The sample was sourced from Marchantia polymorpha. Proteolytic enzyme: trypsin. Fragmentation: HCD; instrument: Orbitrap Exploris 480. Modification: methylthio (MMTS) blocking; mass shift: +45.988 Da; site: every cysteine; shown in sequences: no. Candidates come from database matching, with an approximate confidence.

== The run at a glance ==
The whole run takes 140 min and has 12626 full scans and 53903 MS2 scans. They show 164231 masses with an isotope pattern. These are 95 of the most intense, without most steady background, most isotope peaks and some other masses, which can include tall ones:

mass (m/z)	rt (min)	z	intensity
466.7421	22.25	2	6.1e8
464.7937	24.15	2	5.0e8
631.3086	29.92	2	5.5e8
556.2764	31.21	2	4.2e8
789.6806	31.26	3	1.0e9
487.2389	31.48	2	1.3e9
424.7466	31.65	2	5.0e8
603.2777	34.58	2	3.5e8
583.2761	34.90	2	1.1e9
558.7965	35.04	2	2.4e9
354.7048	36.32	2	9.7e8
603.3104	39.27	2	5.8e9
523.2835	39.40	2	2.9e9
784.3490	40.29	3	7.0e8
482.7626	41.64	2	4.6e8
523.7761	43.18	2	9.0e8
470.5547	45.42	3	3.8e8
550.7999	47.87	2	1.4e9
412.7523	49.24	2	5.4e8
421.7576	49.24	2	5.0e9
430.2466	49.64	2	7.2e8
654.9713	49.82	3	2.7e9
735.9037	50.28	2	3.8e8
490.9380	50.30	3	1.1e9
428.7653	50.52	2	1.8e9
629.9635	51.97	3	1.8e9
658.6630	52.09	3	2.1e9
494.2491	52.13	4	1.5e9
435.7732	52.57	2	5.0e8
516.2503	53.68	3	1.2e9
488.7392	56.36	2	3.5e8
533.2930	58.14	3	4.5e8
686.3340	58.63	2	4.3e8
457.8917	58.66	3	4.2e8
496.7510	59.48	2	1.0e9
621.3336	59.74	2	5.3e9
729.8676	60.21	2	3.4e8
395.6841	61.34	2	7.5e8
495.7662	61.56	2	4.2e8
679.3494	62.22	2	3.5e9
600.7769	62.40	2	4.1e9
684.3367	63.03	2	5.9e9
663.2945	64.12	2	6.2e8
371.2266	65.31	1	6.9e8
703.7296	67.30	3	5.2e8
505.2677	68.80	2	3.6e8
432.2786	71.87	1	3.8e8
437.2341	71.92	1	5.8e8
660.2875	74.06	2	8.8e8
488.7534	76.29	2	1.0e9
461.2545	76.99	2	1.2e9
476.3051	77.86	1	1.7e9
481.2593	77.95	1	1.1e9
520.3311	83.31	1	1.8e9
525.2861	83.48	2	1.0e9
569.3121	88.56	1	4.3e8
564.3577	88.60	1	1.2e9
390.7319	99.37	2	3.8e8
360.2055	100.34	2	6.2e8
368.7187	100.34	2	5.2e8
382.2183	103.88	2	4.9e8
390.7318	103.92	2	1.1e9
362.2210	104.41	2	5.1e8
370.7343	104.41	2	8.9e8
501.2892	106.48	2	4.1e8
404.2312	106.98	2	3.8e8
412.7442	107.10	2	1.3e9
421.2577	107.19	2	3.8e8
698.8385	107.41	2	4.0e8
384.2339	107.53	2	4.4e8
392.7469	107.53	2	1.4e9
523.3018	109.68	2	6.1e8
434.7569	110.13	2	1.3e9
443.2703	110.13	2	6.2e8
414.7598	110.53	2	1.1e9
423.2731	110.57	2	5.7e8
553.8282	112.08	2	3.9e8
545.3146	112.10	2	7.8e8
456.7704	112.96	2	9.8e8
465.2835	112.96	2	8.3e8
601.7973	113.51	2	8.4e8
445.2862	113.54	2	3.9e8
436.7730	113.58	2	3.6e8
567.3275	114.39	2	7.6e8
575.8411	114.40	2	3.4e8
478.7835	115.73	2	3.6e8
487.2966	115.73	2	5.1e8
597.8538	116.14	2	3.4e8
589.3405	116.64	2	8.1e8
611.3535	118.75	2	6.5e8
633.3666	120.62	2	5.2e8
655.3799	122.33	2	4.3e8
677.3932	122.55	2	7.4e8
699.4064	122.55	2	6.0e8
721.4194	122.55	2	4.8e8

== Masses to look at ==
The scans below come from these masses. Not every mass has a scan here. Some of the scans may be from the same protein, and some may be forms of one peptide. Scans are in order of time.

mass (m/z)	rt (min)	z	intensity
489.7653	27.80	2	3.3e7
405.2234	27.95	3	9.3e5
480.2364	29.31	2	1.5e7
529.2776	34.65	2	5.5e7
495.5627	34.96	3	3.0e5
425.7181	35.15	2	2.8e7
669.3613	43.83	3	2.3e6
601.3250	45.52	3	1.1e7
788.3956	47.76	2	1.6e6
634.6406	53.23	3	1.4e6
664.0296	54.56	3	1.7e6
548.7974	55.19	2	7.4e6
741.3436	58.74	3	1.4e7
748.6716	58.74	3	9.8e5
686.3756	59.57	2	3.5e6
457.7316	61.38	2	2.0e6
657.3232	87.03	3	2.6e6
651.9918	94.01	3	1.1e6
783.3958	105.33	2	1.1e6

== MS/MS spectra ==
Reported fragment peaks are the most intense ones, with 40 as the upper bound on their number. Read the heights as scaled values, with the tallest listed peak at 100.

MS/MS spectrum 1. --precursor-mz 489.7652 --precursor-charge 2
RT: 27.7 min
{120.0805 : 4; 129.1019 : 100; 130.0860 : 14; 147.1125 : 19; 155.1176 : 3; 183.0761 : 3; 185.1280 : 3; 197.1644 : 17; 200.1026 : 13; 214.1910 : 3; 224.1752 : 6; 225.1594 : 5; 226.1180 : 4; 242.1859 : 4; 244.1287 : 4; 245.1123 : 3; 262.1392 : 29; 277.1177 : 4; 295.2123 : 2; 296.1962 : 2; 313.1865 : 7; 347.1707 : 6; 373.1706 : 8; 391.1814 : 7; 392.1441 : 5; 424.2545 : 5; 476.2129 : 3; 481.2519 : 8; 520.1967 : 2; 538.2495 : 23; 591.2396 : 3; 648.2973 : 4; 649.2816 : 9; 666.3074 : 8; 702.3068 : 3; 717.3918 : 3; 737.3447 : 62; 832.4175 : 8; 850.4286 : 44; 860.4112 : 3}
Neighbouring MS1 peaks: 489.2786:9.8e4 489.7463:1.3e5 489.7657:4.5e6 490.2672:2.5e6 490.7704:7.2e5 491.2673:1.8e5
Matched peaks: 120.08 imm. F, 129.10 y1-H2O, 130.09 y1-NH3, 147.11 y1, 185.13 int(LA), 200.10 int(AQ), 214.19 a2, 224.18 b2-H2O, 225.16 b2-NH3, 242.19 b2, 244.13 y2-H2O, 245.11 y2-NH3, 262.14 y2, 277.12 int(FE), 295.21 b3-H2O, 296.20 b3-NH3, 313.19 int(LAQ), 347.17 int(AQF), 373.17 y3-H2O, 391.18 y3, 392.14 int(FED), 424.25 b4-NH3, 476.21 int(AQFE), 481.25 prec-NH3++, 538.25 y4, 648.30 y5-H2O, 649.28 y5-NH3, 666.31 y5, 717.39 b6, 737.34 y6, 832.42 b7, 850.43 y7
Call: KLAQFEDK
Match confidence: 99%
Close rivals: none in contention

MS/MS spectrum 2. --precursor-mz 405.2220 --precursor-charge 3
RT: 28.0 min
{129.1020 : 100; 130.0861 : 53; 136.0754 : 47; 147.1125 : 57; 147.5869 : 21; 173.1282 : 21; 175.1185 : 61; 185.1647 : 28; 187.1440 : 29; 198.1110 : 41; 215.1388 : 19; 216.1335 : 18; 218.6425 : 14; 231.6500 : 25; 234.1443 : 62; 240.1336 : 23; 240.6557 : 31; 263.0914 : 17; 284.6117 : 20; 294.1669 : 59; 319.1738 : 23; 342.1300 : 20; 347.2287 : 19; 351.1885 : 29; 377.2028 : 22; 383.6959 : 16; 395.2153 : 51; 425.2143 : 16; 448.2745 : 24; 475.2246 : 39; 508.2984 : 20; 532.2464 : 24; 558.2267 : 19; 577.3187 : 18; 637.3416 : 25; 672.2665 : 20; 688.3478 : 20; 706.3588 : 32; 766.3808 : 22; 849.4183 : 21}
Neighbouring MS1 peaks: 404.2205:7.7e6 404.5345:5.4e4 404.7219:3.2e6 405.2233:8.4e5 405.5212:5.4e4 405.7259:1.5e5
Matched peaks: 129.10 y1-H2O, 130.09 y1-NH3, 147.11 y1, 147.59 b2++, 187.14 int(TL-CO), 198.11 b3++, 215.14 int(TL), 216.13 y2-H2O, 234.14 y2, 294.17 b2, 319.17 b5++, 347.23 y3, 377.20 b3-H2O, 383.70 b6++, 395.22 b3, 425.21 b7-H2O++, 448.27 y4, 508.30 b4, 577.32 y5, 637.34 b5, 688.35 y6-H2O, 706.36 y6, 766.38 b6, 849.42 b7-H2O
Call: RHTLEETLSK
Match confidence: 99%
Close rivals: none in contention

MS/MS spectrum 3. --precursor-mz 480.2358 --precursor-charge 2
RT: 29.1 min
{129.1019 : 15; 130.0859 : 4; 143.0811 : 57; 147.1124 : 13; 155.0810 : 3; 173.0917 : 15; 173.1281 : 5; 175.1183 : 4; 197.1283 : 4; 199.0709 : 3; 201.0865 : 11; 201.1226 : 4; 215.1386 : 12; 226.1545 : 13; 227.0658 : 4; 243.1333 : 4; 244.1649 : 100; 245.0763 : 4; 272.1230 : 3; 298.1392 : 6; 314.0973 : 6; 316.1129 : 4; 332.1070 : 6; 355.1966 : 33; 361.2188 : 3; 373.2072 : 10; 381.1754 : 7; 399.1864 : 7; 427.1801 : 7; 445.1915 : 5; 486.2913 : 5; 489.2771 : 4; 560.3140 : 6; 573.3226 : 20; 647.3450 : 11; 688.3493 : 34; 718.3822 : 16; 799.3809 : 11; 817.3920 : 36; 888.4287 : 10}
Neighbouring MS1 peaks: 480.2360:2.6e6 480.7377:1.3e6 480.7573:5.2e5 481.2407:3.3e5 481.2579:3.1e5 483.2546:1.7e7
Matched peaks: 129.10 y1-H2O, 130.09 y1-NH3, 143.08 b2, 147.11 y1, 173.09 int(AE-CO), 173.13 int(SI-CO), 201.09 int(AE), 201.12 int(SI), 215.14 int(IE-CO), 226.15 y2-H2O, 227.07 int(ED-H2O), 243.13 int(IE), 244.16 y2, 245.08 int(ED), 272.12 b3, 314.10 int(EDS-H2O), 316.11 int(AED), 332.11 int(EDS), 355.20 y3-H2O, 373.21 y3, 445.19 int(EDSI), 486.29 y4, 573.32 y5, 688.35 y6, 799.38 y7-H2O, 817.39 y7, 888.43 y8
Call: AAEDSIEPK
Match confidence: 99%
Close rivals: none in contention

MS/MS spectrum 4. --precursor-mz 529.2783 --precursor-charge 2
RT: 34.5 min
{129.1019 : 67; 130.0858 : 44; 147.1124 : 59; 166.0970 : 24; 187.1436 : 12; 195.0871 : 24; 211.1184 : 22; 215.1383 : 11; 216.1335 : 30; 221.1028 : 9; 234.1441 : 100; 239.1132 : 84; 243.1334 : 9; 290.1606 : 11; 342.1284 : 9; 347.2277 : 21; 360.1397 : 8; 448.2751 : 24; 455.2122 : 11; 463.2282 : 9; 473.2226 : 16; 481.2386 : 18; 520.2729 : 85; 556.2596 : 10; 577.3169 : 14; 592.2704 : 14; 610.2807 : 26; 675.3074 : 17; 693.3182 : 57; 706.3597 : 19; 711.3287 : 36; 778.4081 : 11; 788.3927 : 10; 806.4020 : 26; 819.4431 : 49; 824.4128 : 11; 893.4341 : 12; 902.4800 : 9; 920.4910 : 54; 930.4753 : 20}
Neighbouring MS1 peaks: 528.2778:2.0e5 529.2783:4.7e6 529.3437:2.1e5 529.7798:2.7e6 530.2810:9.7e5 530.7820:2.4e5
Against scan 2, this peptide measures about 156.10 Da lighter. Shared peaks include that scan's y1, y2, y3, y4, y5 and y6. Shifted by that mass: scan 2's b3 to 239.11 (b2 here), b5 to 481.24 (b4 here), b6 to 610.28 (b5 here).
Matched peaks: 129.10 y1-H2O, 130.09 y1-NH3, 147.11 y1, 187.14 int(TL-CO), 211.12 a2, 215.14 int(TL), 216.13 y2-H2O, 221.10 b2-H2O, 234.14 y2, 239.11 b2, 243.13 int(LE), 342.13 int(EET-H2O), 347.23 y3, 360.14 int(EET), 448.28 y4, 463.23 b4-H2O, 473.22 int(TLEE), 481.24 b4, 520.27 prec-H2O++, 577.32 y5, 592.27 b5-H2O, 610.28 b5, 693.32 b6-H2O, 706.36 y6, 711.33 b6, 806.40 b7-H2O, 819.44 y7, 824.41 b7, 893.43 b8-H2O, 902.48 y8-H2O, 920.49 y8
Call: HTLEETLSK
Match confidence: 99%
Close rivals: none in contention

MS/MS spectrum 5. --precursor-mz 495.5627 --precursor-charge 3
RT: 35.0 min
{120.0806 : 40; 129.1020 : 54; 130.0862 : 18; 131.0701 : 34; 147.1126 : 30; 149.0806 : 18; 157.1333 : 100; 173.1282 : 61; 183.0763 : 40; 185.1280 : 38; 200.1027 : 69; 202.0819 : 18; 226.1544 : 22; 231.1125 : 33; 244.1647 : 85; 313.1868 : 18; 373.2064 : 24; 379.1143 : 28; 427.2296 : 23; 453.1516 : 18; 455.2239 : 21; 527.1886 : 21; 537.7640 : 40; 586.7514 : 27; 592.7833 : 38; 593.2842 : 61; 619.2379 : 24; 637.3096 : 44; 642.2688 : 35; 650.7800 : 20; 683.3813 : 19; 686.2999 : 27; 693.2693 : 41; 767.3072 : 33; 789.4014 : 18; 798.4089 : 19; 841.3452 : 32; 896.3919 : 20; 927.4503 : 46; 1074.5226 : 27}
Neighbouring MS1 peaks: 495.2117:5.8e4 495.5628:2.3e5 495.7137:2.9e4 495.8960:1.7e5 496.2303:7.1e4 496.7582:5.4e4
Matched peaks: 120.08 imm. F, 129.10 y1-H2O, 130.09 y1-NH3, 147.11 y1, 157.13 a2, 185.13 b2, 200.10 int(AQ), 226.15 y2-H2O, 244.16 y2, 313.19 b3, 427.23 y4-H3PO4, 537.76 b9++, 586.75 y9++, 637.31 y11-H3PO4++, 642.27 y10-NH3++, 650.78 y10++, 683.38 y6-H3PO4, 686.30 y11++, 798.41 y7-H3PO4, 896.39 y7, 927.45 y8-H3PO4, 1074.52 b9
Call: LAQFEDKQNS[Phospho]PK
Match confidence: 35%
Close rivals: none in contention

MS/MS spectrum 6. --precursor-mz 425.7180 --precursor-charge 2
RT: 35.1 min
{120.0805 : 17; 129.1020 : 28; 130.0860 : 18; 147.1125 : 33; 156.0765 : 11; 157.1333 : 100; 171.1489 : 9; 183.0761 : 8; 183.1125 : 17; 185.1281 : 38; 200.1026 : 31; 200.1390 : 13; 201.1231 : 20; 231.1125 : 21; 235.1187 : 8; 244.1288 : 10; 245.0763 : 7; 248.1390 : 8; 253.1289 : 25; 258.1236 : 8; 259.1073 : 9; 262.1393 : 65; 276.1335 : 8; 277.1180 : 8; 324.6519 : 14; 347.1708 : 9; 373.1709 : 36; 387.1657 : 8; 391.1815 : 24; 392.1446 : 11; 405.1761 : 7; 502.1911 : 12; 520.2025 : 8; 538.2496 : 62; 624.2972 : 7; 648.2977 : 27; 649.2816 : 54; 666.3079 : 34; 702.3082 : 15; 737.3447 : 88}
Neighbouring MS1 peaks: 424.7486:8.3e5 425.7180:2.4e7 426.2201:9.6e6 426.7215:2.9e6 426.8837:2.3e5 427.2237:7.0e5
Compared with scan 1, the neutral mass is about 128.09 Da lighter. The peaks in common include scan 1's y1, y2, y3, y4, y5 and y6.
Matched peaks: 120.08 imm. F, 129.10 y1-H2O, 130.09 y1-NH3, 147.11 y1, 157.13 a2, 185.13 b2, 200.10 int(AQ), 244.13 y2-H2O, 245.08 int(ED), 248.14 int(QF-CO), 259.11 int(FE-H2O), 262.14 y2, 276.13 int(QF), 277.12 int(FE), 324.65 y5-H2O++, 347.17 int(AQF), 373.17 y3-H2O, 387.17 int(QFE-H2O), 391.18 y3, 392.14 int(FED), 405.18 int(QFE), 520.20 int(QFED), 538.25 y4, 648.30 y5-H2O, 649.28 y5-NH3, 666.31 y5, 737.34 y6
Call: LAQFEDK
Match confidence: 99%
Close rivals: none in contention

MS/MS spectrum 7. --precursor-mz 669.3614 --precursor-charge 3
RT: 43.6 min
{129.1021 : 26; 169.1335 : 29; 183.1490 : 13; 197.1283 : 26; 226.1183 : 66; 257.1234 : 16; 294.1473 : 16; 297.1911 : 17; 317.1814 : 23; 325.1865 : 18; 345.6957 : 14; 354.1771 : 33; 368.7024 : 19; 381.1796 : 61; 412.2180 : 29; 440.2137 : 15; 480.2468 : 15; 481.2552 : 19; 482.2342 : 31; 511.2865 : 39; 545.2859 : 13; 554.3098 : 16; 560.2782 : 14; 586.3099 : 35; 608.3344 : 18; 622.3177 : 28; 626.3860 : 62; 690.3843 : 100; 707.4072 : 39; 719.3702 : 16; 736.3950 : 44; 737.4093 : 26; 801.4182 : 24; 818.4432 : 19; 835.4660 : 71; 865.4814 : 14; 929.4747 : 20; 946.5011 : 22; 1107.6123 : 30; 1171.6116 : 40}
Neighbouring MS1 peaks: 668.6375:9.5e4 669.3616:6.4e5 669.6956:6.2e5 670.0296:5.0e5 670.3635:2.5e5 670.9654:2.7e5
Matched peaks: 129.10 y1-H2O, 169.13 a2, 197.13 b2, 226.12 int(QP), 257.12 int(QQ), 294.15 y2, 297.19 int(PAK), 317.18 y3-CH4SO, 325.19 int(PVQ), 345.70 y6++, 354.18 int(QPQ), 381.18 y3, 412.22 int(PAKD), 440.21 int(DPVQ), 480.25 y4, 482.23 int(QPQQ), 511.29 b5, 554.31 y10-CH4SO++, 586.31 y10++, 608.33 b6, 626.39 y6-CH4SO, 690.38 y6, 707.41 b7, 801.42 y7-NH3, 818.44 y7, 835.47 b8, 929.47 y8-NH3, 946.50 y8, 1107.61 y10-CH4SO, 1171.61 y10
Call: VPAKDPVQPQQQPLVSM[Oxidation]K
Match confidence: 99%
Close rivals: none in contention

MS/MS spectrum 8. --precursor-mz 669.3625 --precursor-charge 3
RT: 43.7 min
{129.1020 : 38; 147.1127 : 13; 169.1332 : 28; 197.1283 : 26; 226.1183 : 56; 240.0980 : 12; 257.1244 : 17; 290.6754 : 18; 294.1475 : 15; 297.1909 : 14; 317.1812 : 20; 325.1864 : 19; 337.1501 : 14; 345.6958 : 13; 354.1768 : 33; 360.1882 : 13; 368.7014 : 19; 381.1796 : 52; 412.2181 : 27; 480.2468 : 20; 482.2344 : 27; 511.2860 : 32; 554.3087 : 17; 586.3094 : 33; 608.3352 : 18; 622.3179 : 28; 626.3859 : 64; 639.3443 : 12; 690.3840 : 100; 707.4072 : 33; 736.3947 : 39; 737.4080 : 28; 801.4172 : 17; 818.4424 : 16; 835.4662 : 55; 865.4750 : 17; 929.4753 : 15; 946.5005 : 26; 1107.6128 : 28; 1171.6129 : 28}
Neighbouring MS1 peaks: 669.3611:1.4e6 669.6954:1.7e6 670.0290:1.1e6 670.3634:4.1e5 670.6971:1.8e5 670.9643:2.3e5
The same precursor as scan 7 and at about the same time. Shared peaks include scan 7's y3, y4, y6, y6++, y7, y8, y10 and y10++.
Matched peaks: 129.10 y1-H2O, 147.11 y1, 169.13 a2, 197.13 b2, 226.12 int(QP), 257.12 int(QQ), 294.15 y2, 297.19 int(PAK), 317.18 y3-CH4SO, 325.19 int(PVQ), 345.70 y6++, 354.18 int(QPQ), 381.18 y3, 412.22 int(PAKD), 480.25 y4, 482.23 int(QPQQ), 511.29 b5, 554.31 y10-CH4SO++, 586.31 y10++, 608.34 b6, 626.39 y6-CH4SO, 690.38 y6, 707.41 b7, 801.42 y7-NH3, 818.44 y7, 835.47 b8, 929.48 y8-NH3, 946.50 y8, 1107.61 y10-CH4SO, 1171.61 y10
Call: VPAKDPVQPQQQPLVSM[Oxidation]K
Match confidence: 99%
Close rivals: none in contention

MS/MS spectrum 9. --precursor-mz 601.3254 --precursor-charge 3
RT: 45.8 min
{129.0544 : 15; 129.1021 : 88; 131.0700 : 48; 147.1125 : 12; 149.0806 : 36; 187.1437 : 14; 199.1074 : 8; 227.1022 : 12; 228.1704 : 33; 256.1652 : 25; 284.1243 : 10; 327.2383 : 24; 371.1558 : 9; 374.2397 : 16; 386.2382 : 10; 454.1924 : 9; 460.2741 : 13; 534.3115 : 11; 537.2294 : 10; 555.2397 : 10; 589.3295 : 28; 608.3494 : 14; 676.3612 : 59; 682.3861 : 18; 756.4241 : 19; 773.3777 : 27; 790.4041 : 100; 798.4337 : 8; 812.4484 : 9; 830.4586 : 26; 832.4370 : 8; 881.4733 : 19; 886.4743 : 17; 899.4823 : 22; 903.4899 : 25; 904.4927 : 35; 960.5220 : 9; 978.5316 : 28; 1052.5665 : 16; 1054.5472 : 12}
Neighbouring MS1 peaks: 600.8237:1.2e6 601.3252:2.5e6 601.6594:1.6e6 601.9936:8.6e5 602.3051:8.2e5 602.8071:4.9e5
Matched peaks: 129.10 y1-H2O, 147.11 y1, 199.11 int(PE-CO), 227.10 int(PE), 228.17 b2, 284.12 int(PEG), 327.24 b3, 371.16 int(PEGS), 374.24 y3, 589.33 y5, 676.36 y6, 773.38 y7-NH3, 790.40 y7, 798.43 b8, 881.47 b9-H2O, 899.48 b9, 903.49 y8
Call: VKVPEGSTTLNSSQNLK
Match confidence: 99%
Close rivals: none in contention

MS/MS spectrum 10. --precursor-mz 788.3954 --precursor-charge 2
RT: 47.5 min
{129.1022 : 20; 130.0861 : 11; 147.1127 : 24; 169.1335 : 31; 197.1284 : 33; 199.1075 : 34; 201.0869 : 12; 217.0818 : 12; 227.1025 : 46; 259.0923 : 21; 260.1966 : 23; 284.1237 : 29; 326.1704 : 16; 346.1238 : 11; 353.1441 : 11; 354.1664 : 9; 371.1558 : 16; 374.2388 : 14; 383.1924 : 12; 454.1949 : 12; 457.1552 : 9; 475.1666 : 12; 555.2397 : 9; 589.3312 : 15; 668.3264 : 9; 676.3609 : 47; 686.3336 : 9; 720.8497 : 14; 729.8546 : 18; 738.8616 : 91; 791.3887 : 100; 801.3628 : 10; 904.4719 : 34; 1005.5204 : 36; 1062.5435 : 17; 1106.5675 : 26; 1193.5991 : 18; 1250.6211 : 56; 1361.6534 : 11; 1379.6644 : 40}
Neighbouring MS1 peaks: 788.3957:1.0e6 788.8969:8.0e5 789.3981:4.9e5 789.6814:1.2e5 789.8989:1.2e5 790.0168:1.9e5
Against scan 9, the neutral mass is about 226.18 Da lighter. Recurring here: that scan's y1, y3, y5 and y6.
Matched peaks: 129.10 y1-H2O, 130.09 y1-NH3, 147.11 y1, 169.13 a2, 197.13 b2, 199.11 int(PE-CO), 227.10 int(PE), 260.20 y2, 284.12 int(PEG), 326.17 b3, 371.16 int(PEGS), 374.24 y3, 383.19 b4, 589.33 y5, 676.36 y6, 729.85 y14-H2O++, 738.86 y14++, 791.39 y7, 904.47 y8, 1005.52 y9, 1106.57 y10, 1193.60 y11, 1250.62 y12, 1361.65 y13-H2O, 1379.66 y13
Call: VPEGSTTLN[Deamidated]SSQNLK
Match confidence: 99%
Close rivals: none in contention

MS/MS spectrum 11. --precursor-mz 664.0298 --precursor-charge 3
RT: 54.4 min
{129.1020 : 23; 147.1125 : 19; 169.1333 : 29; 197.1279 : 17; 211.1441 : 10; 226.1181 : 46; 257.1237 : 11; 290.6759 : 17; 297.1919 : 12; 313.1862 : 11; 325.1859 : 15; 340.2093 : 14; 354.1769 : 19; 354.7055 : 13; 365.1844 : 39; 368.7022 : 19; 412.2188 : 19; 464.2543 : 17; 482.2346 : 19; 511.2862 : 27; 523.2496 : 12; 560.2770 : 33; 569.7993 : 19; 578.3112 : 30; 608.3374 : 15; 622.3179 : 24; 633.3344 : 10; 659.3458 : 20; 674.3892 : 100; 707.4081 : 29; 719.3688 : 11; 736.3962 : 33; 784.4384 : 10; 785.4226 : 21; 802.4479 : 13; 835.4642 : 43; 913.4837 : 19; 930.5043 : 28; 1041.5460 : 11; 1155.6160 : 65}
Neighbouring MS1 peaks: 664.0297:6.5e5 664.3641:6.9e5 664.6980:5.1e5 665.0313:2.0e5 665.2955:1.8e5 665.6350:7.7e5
Compared with scan 7, this peptide measures about 15.99 Da lighter. Shared peaks include scan 7's b2, b5, b6, b7 and b8. Moved by the same mass: that scan's y3 to 365.18, y4 to 464.25, y6 to 674.39, y7 to 802.45, y8 to 930.50.
Matched peaks: 129.10 y1-H2O, 147.11 y1, 169.13 a2, 197.13 b2, 211.14 int(PL), 226.12 int(QP), 257.12 int(QQ), 297.19 int(PAK), 325.19 int(PVQ), 354.18 int(QPQ), 365.18 y3, 412.22 int(PAKD), 464.25 y4, 482.23 int(QPQQ), 511.29 b5, 569.80 y10-NH3++, 578.31 y10++, 608.34 b6, 633.33 y11-H2O++, 674.39 y6, 707.41 b7, 784.44 y7-H2O, 785.42 y7-NH3, 802.45 y7, 835.46 b8, 913.48 y8-NH3, 930.50 y8, 1041.55 y9-NH3, 1155.62 y10
Call: VPAKDPVQPQQQPLVSMK
Match confidence: 99%
Close rivals: none in contention

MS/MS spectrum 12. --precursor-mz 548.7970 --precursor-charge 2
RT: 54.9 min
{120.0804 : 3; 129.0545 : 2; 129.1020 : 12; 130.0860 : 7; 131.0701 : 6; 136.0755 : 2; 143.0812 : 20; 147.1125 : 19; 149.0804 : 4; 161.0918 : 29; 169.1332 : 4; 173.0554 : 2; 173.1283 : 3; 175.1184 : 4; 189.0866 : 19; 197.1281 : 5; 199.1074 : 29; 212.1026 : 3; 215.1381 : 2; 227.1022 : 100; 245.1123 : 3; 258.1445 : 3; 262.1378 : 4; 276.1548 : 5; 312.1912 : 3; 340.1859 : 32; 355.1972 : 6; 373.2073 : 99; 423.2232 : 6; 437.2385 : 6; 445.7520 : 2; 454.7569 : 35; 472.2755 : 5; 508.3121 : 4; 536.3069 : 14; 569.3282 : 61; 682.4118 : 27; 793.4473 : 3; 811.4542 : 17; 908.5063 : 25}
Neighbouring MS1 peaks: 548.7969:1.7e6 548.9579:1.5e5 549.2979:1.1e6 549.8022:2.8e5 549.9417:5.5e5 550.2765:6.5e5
Matched peaks: 129.10 y1-H2O, 130.09 y1-NH3, 147.11 y1, 161.09 a2, 169.13 int(PV-CO), 189.09 b2, 197.13 int(PV), 199.11 int(TP), 227.10 int(PE), 258.14 a3, 276.15 y2, 340.19 int(PEI), 355.20 y3-H2O, 373.21 y3, 423.22 int(PVPE), 437.24 int(PEIP), 445.75 y8-H2O++, 454.76 y8++, 472.28 y4, 536.31 int(PEIPV), 569.33 y5, 682.41 y6, 793.45 y7-H2O, 811.45 y7, 908.51 y8
Call: STPEIPVPEK
Match confidence: 99%
Close rivals: none in contention

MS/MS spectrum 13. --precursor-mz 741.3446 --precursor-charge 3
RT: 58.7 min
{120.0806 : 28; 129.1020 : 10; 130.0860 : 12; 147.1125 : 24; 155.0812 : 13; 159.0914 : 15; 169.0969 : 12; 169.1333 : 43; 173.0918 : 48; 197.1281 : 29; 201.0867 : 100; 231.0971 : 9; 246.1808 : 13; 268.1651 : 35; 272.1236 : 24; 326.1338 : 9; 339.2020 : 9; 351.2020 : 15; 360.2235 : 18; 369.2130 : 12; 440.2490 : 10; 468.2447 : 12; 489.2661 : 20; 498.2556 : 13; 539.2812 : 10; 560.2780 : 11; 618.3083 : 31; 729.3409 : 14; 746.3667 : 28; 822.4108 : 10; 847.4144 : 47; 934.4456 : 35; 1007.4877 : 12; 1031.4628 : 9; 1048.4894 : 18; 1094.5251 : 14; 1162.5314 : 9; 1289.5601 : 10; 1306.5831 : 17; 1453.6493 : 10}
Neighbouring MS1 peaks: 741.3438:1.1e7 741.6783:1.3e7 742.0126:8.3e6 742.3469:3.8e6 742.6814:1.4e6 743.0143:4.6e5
Matched peaks: 120.08 imm. F, 129.10 y1-H2O, 130.09 y1-NH3, 147.11 y1, 169.10 int(AP), 169.13 int(PV-CO), 173.09 a2, 197.13 int(PV), 201.09 b2, 231.10 int(TE), 246.18 y2, 268.17 int(APV), 272.12 b3, 339.20 int(APVA), 360.22 y3, 369.21 int(PVAT), 440.25 a5, 468.24 b5, 489.27 y4, 498.26 int(PVATE), 539.28 b6, 618.31 y5, 729.34 y6-NH3, 746.37 y6, 847.41 y7, 934.45 y8, 1031.46 y9-NH3, 1048.49 y9, 1162.53 y10, 1289.56 y12-NH3, 1306.58 y12, 1453.65 y13
Call: AEAPVATEFGSNNSTQEENVK
Match confidence: 99%
Close rivals: none in contention

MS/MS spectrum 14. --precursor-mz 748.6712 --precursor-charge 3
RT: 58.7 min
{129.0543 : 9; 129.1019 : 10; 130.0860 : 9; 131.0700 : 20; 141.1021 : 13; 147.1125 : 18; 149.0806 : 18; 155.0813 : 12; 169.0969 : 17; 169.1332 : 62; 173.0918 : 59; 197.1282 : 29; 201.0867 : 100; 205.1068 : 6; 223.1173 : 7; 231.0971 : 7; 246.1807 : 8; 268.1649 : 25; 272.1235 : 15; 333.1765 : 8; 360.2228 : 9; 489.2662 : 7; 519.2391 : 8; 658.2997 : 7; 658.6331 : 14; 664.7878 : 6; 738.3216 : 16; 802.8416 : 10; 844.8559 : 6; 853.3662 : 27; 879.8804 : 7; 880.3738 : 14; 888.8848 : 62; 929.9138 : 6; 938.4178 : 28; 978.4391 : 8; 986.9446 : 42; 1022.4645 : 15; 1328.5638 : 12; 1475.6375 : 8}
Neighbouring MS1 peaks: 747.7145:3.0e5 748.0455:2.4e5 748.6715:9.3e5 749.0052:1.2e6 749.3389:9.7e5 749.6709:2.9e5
Relative to scan 13, the neutral mass is about 21.98 Da heavier. The peaks in common include that scan's b2, b3, y1, y2, y3 and y4. Shifted by that mass: scan 13's y12 to 1328.56, y13 to 1475.64.
Matched peaks: 129.10 y1-H2O, 130.09 y1-NH3, 141.10 int(AP-CO), 147.11 y1, 169.10 int(AP), 169.13 int(PV-CO), 173.09 a2, 197.13 int(PV), 201.09 b2, 231.10 int(TE), 246.18 y2, 268.16 int(APV), 272.12 b3, 360.22 y3, 489.27 y4, 658.30 y18+++, 658.63 y18+++ 13C, 664.79 y12++, 738.32 y13++, 802.84 y14++, 844.86 y15-NH3++, 853.37 y15++, 879.88 y16-H2O++, 880.37 y16-NH3++, 888.88 y16++, 929.91 y17-NH3++, 938.42 y17++, 978.44 y18-NH3++, 986.94 y18++, 1022.46 y19++, 1328.56 y12, 1475.64 y13
Call: AEAPVATEFGSNNSTQEENVK and a sodium ion in place of a proton (+21.982 Da), position not fixed by the fragments
Match confidence: 90%
Close rivals: none in contention

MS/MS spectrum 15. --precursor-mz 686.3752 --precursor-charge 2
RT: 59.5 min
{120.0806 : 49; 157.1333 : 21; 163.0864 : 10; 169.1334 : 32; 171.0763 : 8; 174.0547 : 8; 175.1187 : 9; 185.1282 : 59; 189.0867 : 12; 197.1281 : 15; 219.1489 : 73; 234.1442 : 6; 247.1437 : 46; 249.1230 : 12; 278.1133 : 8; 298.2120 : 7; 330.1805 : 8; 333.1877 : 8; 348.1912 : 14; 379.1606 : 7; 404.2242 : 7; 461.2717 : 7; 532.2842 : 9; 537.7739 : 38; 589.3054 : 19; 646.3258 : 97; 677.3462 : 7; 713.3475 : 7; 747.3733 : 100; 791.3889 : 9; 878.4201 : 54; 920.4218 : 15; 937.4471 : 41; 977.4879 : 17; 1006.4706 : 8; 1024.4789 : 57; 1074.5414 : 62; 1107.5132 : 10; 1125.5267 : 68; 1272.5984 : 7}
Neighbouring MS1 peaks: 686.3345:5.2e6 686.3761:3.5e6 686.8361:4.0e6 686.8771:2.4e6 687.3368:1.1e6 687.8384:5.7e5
Matched peaks: 157.13 a2, 185.13 b2, 234.14 y2, 298.21 b3, 461.27 y4, 537.77 y10++, 677.35 y6, 791.39 y7, 878.42 y8, 977.49 y9, 1074.54 y10
Call: IALPVSNSEVQSK
Match confidence: 99%
Close rivals: none in contention

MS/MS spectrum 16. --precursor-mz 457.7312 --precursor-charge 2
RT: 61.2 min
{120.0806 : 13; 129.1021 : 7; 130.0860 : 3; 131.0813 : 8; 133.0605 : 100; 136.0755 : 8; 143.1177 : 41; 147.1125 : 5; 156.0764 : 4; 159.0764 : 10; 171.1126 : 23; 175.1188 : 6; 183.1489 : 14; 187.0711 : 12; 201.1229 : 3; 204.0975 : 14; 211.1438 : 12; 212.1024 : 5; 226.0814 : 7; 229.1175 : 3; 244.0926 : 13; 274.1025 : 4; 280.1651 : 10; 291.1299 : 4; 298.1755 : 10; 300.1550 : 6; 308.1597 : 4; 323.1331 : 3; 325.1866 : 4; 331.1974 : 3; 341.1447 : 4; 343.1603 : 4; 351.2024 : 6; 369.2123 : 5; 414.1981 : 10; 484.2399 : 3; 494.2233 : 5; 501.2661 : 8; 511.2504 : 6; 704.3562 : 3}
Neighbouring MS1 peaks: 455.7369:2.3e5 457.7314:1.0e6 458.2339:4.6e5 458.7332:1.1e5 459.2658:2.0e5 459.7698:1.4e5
Matched peaks: 131.08 int(SA-CO), 133.06 y1, 143.12 a2, 159.08 int(SA), 171.11 b2, 183.15 int(PL-CO), 187.07 y2-NH3, 201.12 int(LS), 204.10 y2, 211.14 int(PL), 212.10 int(NP), 226.08 int(EN-H2O), 229.12 int(VE), 244.09 int(EN), 274.10 y3-NH3, 280.17 int(PLS-H2O), 291.13 y3, 298.18 int(PLS), 300.16 b3, 323.13 int(ENP-H2O), 325.19 int(NPL), 341.14 int(ENP), 343.16 int(VEN), 369.21 int(PLSA), 414.20 b4, 484.24 y5-NH3, 494.22 b5-NH3, 501.27 y5, 511.25 b5
Call: AVENPLSAN
Match confidence: 99%
Close rivals: none in contention

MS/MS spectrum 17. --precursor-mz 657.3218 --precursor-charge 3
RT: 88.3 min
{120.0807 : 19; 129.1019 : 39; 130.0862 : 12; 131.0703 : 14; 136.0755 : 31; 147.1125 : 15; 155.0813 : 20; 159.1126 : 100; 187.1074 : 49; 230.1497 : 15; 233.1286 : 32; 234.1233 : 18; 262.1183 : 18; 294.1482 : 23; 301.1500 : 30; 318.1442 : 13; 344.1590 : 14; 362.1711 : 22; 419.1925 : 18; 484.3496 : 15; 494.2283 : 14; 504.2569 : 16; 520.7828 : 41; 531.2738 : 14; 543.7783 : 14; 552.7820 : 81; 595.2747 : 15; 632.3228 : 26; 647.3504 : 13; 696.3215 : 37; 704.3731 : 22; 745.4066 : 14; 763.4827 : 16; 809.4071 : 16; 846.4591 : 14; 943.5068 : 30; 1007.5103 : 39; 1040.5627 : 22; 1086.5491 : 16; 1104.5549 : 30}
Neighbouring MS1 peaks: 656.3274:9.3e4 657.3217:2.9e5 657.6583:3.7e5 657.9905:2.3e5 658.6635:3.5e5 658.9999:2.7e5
Matched peaks: 120.08 imm. F, 129.10 y1-H2O, 130.09 y1-NH3, 136.08 imm. Y, 147.11 y1, 155.08 int(GP), 159.11 a2, 187.11 b2, 230.15 y2-CH4SO, 234.12 int(NF-CO), 262.12 int(NF), 294.15 y2, 301.15 b3, 318.14 int(GPY), 344.16 int(PYT-H2O), 362.17 int(PYT), 419.19 int(GPYT), 494.23 y4, 504.26 y9++, 520.78 y10-CH4SO++, 531.27 y5-CH4SO, 543.78 y10-H2O++, 552.78 y10++, 595.27 y5, 632.32 y6-CH4SO, 696.32 y6, 745.41 y7-CH4SO, 809.41 y7, 846.46 y8-CH4SO, 943.51 y9-CH4SO, 1007.51 y9, 1040.56 y10-CH4SO, 1086.55 y10-H2O, 1104.55 y10
Call: SVNFGPYTPPTITTAEM[Oxidation]K
Match confidence: 99%
Close rivals: none in contention

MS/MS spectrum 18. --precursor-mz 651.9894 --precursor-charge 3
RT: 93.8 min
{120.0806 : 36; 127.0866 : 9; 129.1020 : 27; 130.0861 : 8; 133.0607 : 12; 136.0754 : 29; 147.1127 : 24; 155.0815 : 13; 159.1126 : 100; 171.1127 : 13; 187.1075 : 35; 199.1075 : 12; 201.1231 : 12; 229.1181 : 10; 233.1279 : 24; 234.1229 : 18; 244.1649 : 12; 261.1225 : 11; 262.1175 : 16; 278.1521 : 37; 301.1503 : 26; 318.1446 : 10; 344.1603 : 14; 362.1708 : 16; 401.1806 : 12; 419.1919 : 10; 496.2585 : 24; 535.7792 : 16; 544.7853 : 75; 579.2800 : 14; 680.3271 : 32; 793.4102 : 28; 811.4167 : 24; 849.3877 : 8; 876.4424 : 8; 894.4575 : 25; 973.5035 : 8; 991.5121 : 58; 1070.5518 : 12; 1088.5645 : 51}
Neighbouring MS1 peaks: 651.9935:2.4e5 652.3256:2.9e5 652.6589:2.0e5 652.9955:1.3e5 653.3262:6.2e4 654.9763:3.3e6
Relative to scan 17, the neutral mass is about 16.00 Da lighter. The peaks in common include that scan's b2, b3 and y1. Moved by the same mass: scan 17's y2 to 278.15, y5 to 579.28, y6 to 680.33, y7 to 793.41, y9 to 991.51.
Matched peaks: 120.08 imm. F, 127.09 int(GP-CO), 129.10 y1-H2O, 130.09 y1-NH3, 136.08 imm. Y, 147.11 y1, 155.08 int(GP), 159.11 a2, 171.11 int(TP-CO), 187.11 b2, 199.11 int(TP), 233.13 int(PY-CO), 234.12 int(NF-CO), 261.12 int(PY), 262.12 int(NF), 278.15 y2, 301.15 b3, 318.14 int(GPY), 344.16 int(PYT-H2O), 362.17 int(PYT), 419.19 int(GPYT), 496.26 y9++, 535.78 y10-H2O++, 544.79 y10++, 579.28 y5, 680.33 y6, 793.41 y7, 876.44 y8-H2O, 894.46 y8, 973.50 y9-H2O, 991.51 y9, 1070.55 y10-H2O, 1088.56 y10
Call: SVNFGPYTPPTITTAEMK
Match confidence: 99%
Close rivals: none in contention

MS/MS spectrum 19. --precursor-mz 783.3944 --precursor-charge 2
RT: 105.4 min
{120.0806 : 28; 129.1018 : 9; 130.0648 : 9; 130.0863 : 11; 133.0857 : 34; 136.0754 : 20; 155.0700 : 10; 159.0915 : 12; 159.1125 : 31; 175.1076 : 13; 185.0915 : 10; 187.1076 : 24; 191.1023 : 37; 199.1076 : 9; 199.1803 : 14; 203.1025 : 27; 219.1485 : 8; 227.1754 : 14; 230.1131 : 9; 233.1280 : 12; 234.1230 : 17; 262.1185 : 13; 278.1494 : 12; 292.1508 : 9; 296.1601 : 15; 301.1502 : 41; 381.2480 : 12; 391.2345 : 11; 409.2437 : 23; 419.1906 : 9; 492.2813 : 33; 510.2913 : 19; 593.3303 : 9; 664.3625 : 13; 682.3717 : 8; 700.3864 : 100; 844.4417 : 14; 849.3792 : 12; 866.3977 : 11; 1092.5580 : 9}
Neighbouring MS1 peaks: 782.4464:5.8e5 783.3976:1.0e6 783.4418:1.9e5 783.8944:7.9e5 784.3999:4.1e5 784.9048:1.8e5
Relative to scan 18, the neutral mass is about 388.17 Da lighter. Recurring here: scan 18's b2 and b3. Shifted by that mass: scan 18's y5 to 191.10 (y2 here), y6 to 292.15 (y3 here), y10 to 700.39 (y7 here).
Matched peaks: 120.08 imm. F, 136.08 imm. Y, 159.11 a2, 175.11 int(TT-CO), 185.09 int(TT-H2O), 187.11 b2, 191.10 y2, 199.11 int(TP), 203.10 int(TT), 234.12 int(NF-CO), 262.12 int(NF), 278.15 int(TPP-H2O), 292.15 y3, 296.16 int(TPP), 301.15 b3, 409.24 int(PPTI), 419.19 int(GPYT), 510.29 int(PPTIT), 682.37 y7-H2O, 700.39 y7, 849.38 b8-NH3, 866.40 b8
Call: SVNFGPYTPPTITTA
Match confidence: 85%
Close rivals: none in contention

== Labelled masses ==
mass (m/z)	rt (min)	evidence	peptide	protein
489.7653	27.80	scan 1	KLAQFEDK	Uncharacterized protein (A0A176VCA7)
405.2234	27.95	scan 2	RHTLEETLSK	Uncharacterized protein (A0A176VCA7)
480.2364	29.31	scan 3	AAEDSIEPK	Uncharacterized protein (A0A176VCA7)
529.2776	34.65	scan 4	HTLEETLSK	Uncharacterized protein (A0A176VCA7)
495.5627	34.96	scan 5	LAQFEDKQNS[Phospho]PK (only a guess)	Uncharacterized protein (A0A176VCA7), if the peptide is right
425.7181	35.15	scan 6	LAQFEDK	Uncharacterized protein (A0A176VCA7)
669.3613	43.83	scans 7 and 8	VPAKDPVQPQQQPLVSM[Oxidation]K	Uncharacterized protein (A0A176VCA7)
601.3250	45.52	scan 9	VKVPEGSTTLNSSQNLK	Uncharacterized protein (A0A176VCA7)
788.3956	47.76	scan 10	VPEGSTTLN[Deamidated]SSQNLK	Uncharacterized protein (A0A176VCA7)
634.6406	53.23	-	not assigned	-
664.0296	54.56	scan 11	VPAKDPVQPQQQPLVSMK	Uncharacterized protein (A0A176VCA7)
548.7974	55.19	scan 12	STPEIPVPEK	Uncharacterized protein (A0A176VCA7)
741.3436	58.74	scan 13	AEAPVATEFGSNNSTQEENVK	Uncharacterized protein (A0A176VCA7)
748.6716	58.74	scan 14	AEAPVATEFGSNNSTQEENVK + a sodium ion in place of a proton (+21.982 Da) (site open)	Uncharacterized protein (A0A176VCA7)
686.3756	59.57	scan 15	IALPVSNSEVQSK	Uncharacterized protein (A0A176VCA7)
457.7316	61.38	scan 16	AVENPLSAN	Uncharacterized protein (A0A176VCA7)
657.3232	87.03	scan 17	SVNFGPYTPPTITTAEM[Oxidation]K	Uncharacterized protein (A0A176VCA7)
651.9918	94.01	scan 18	SVNFGPYTPPTITTAEMK	Uncharacterized protein (A0A176VCA7)
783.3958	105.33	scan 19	SVNFGPYTPPTITTA	Uncharacterized protein (A0A176VCA7)

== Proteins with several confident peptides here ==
- Scans 1, 2, 3, 4, 6, 7, 8, 9, 10, 11, 12, 13, 14, 15, 16, 17, 18 and 19: 14 peptides of Uncharacterized protein (AXG93_163s1270, A0A176VCA7). These scans cover residues 1118-1125, 1153-1162, 1203-1223, 1236-1257, 1264-1272, 1280-1296 and 1303-1348 of its 1384 residues. Scan 5 may belong here too.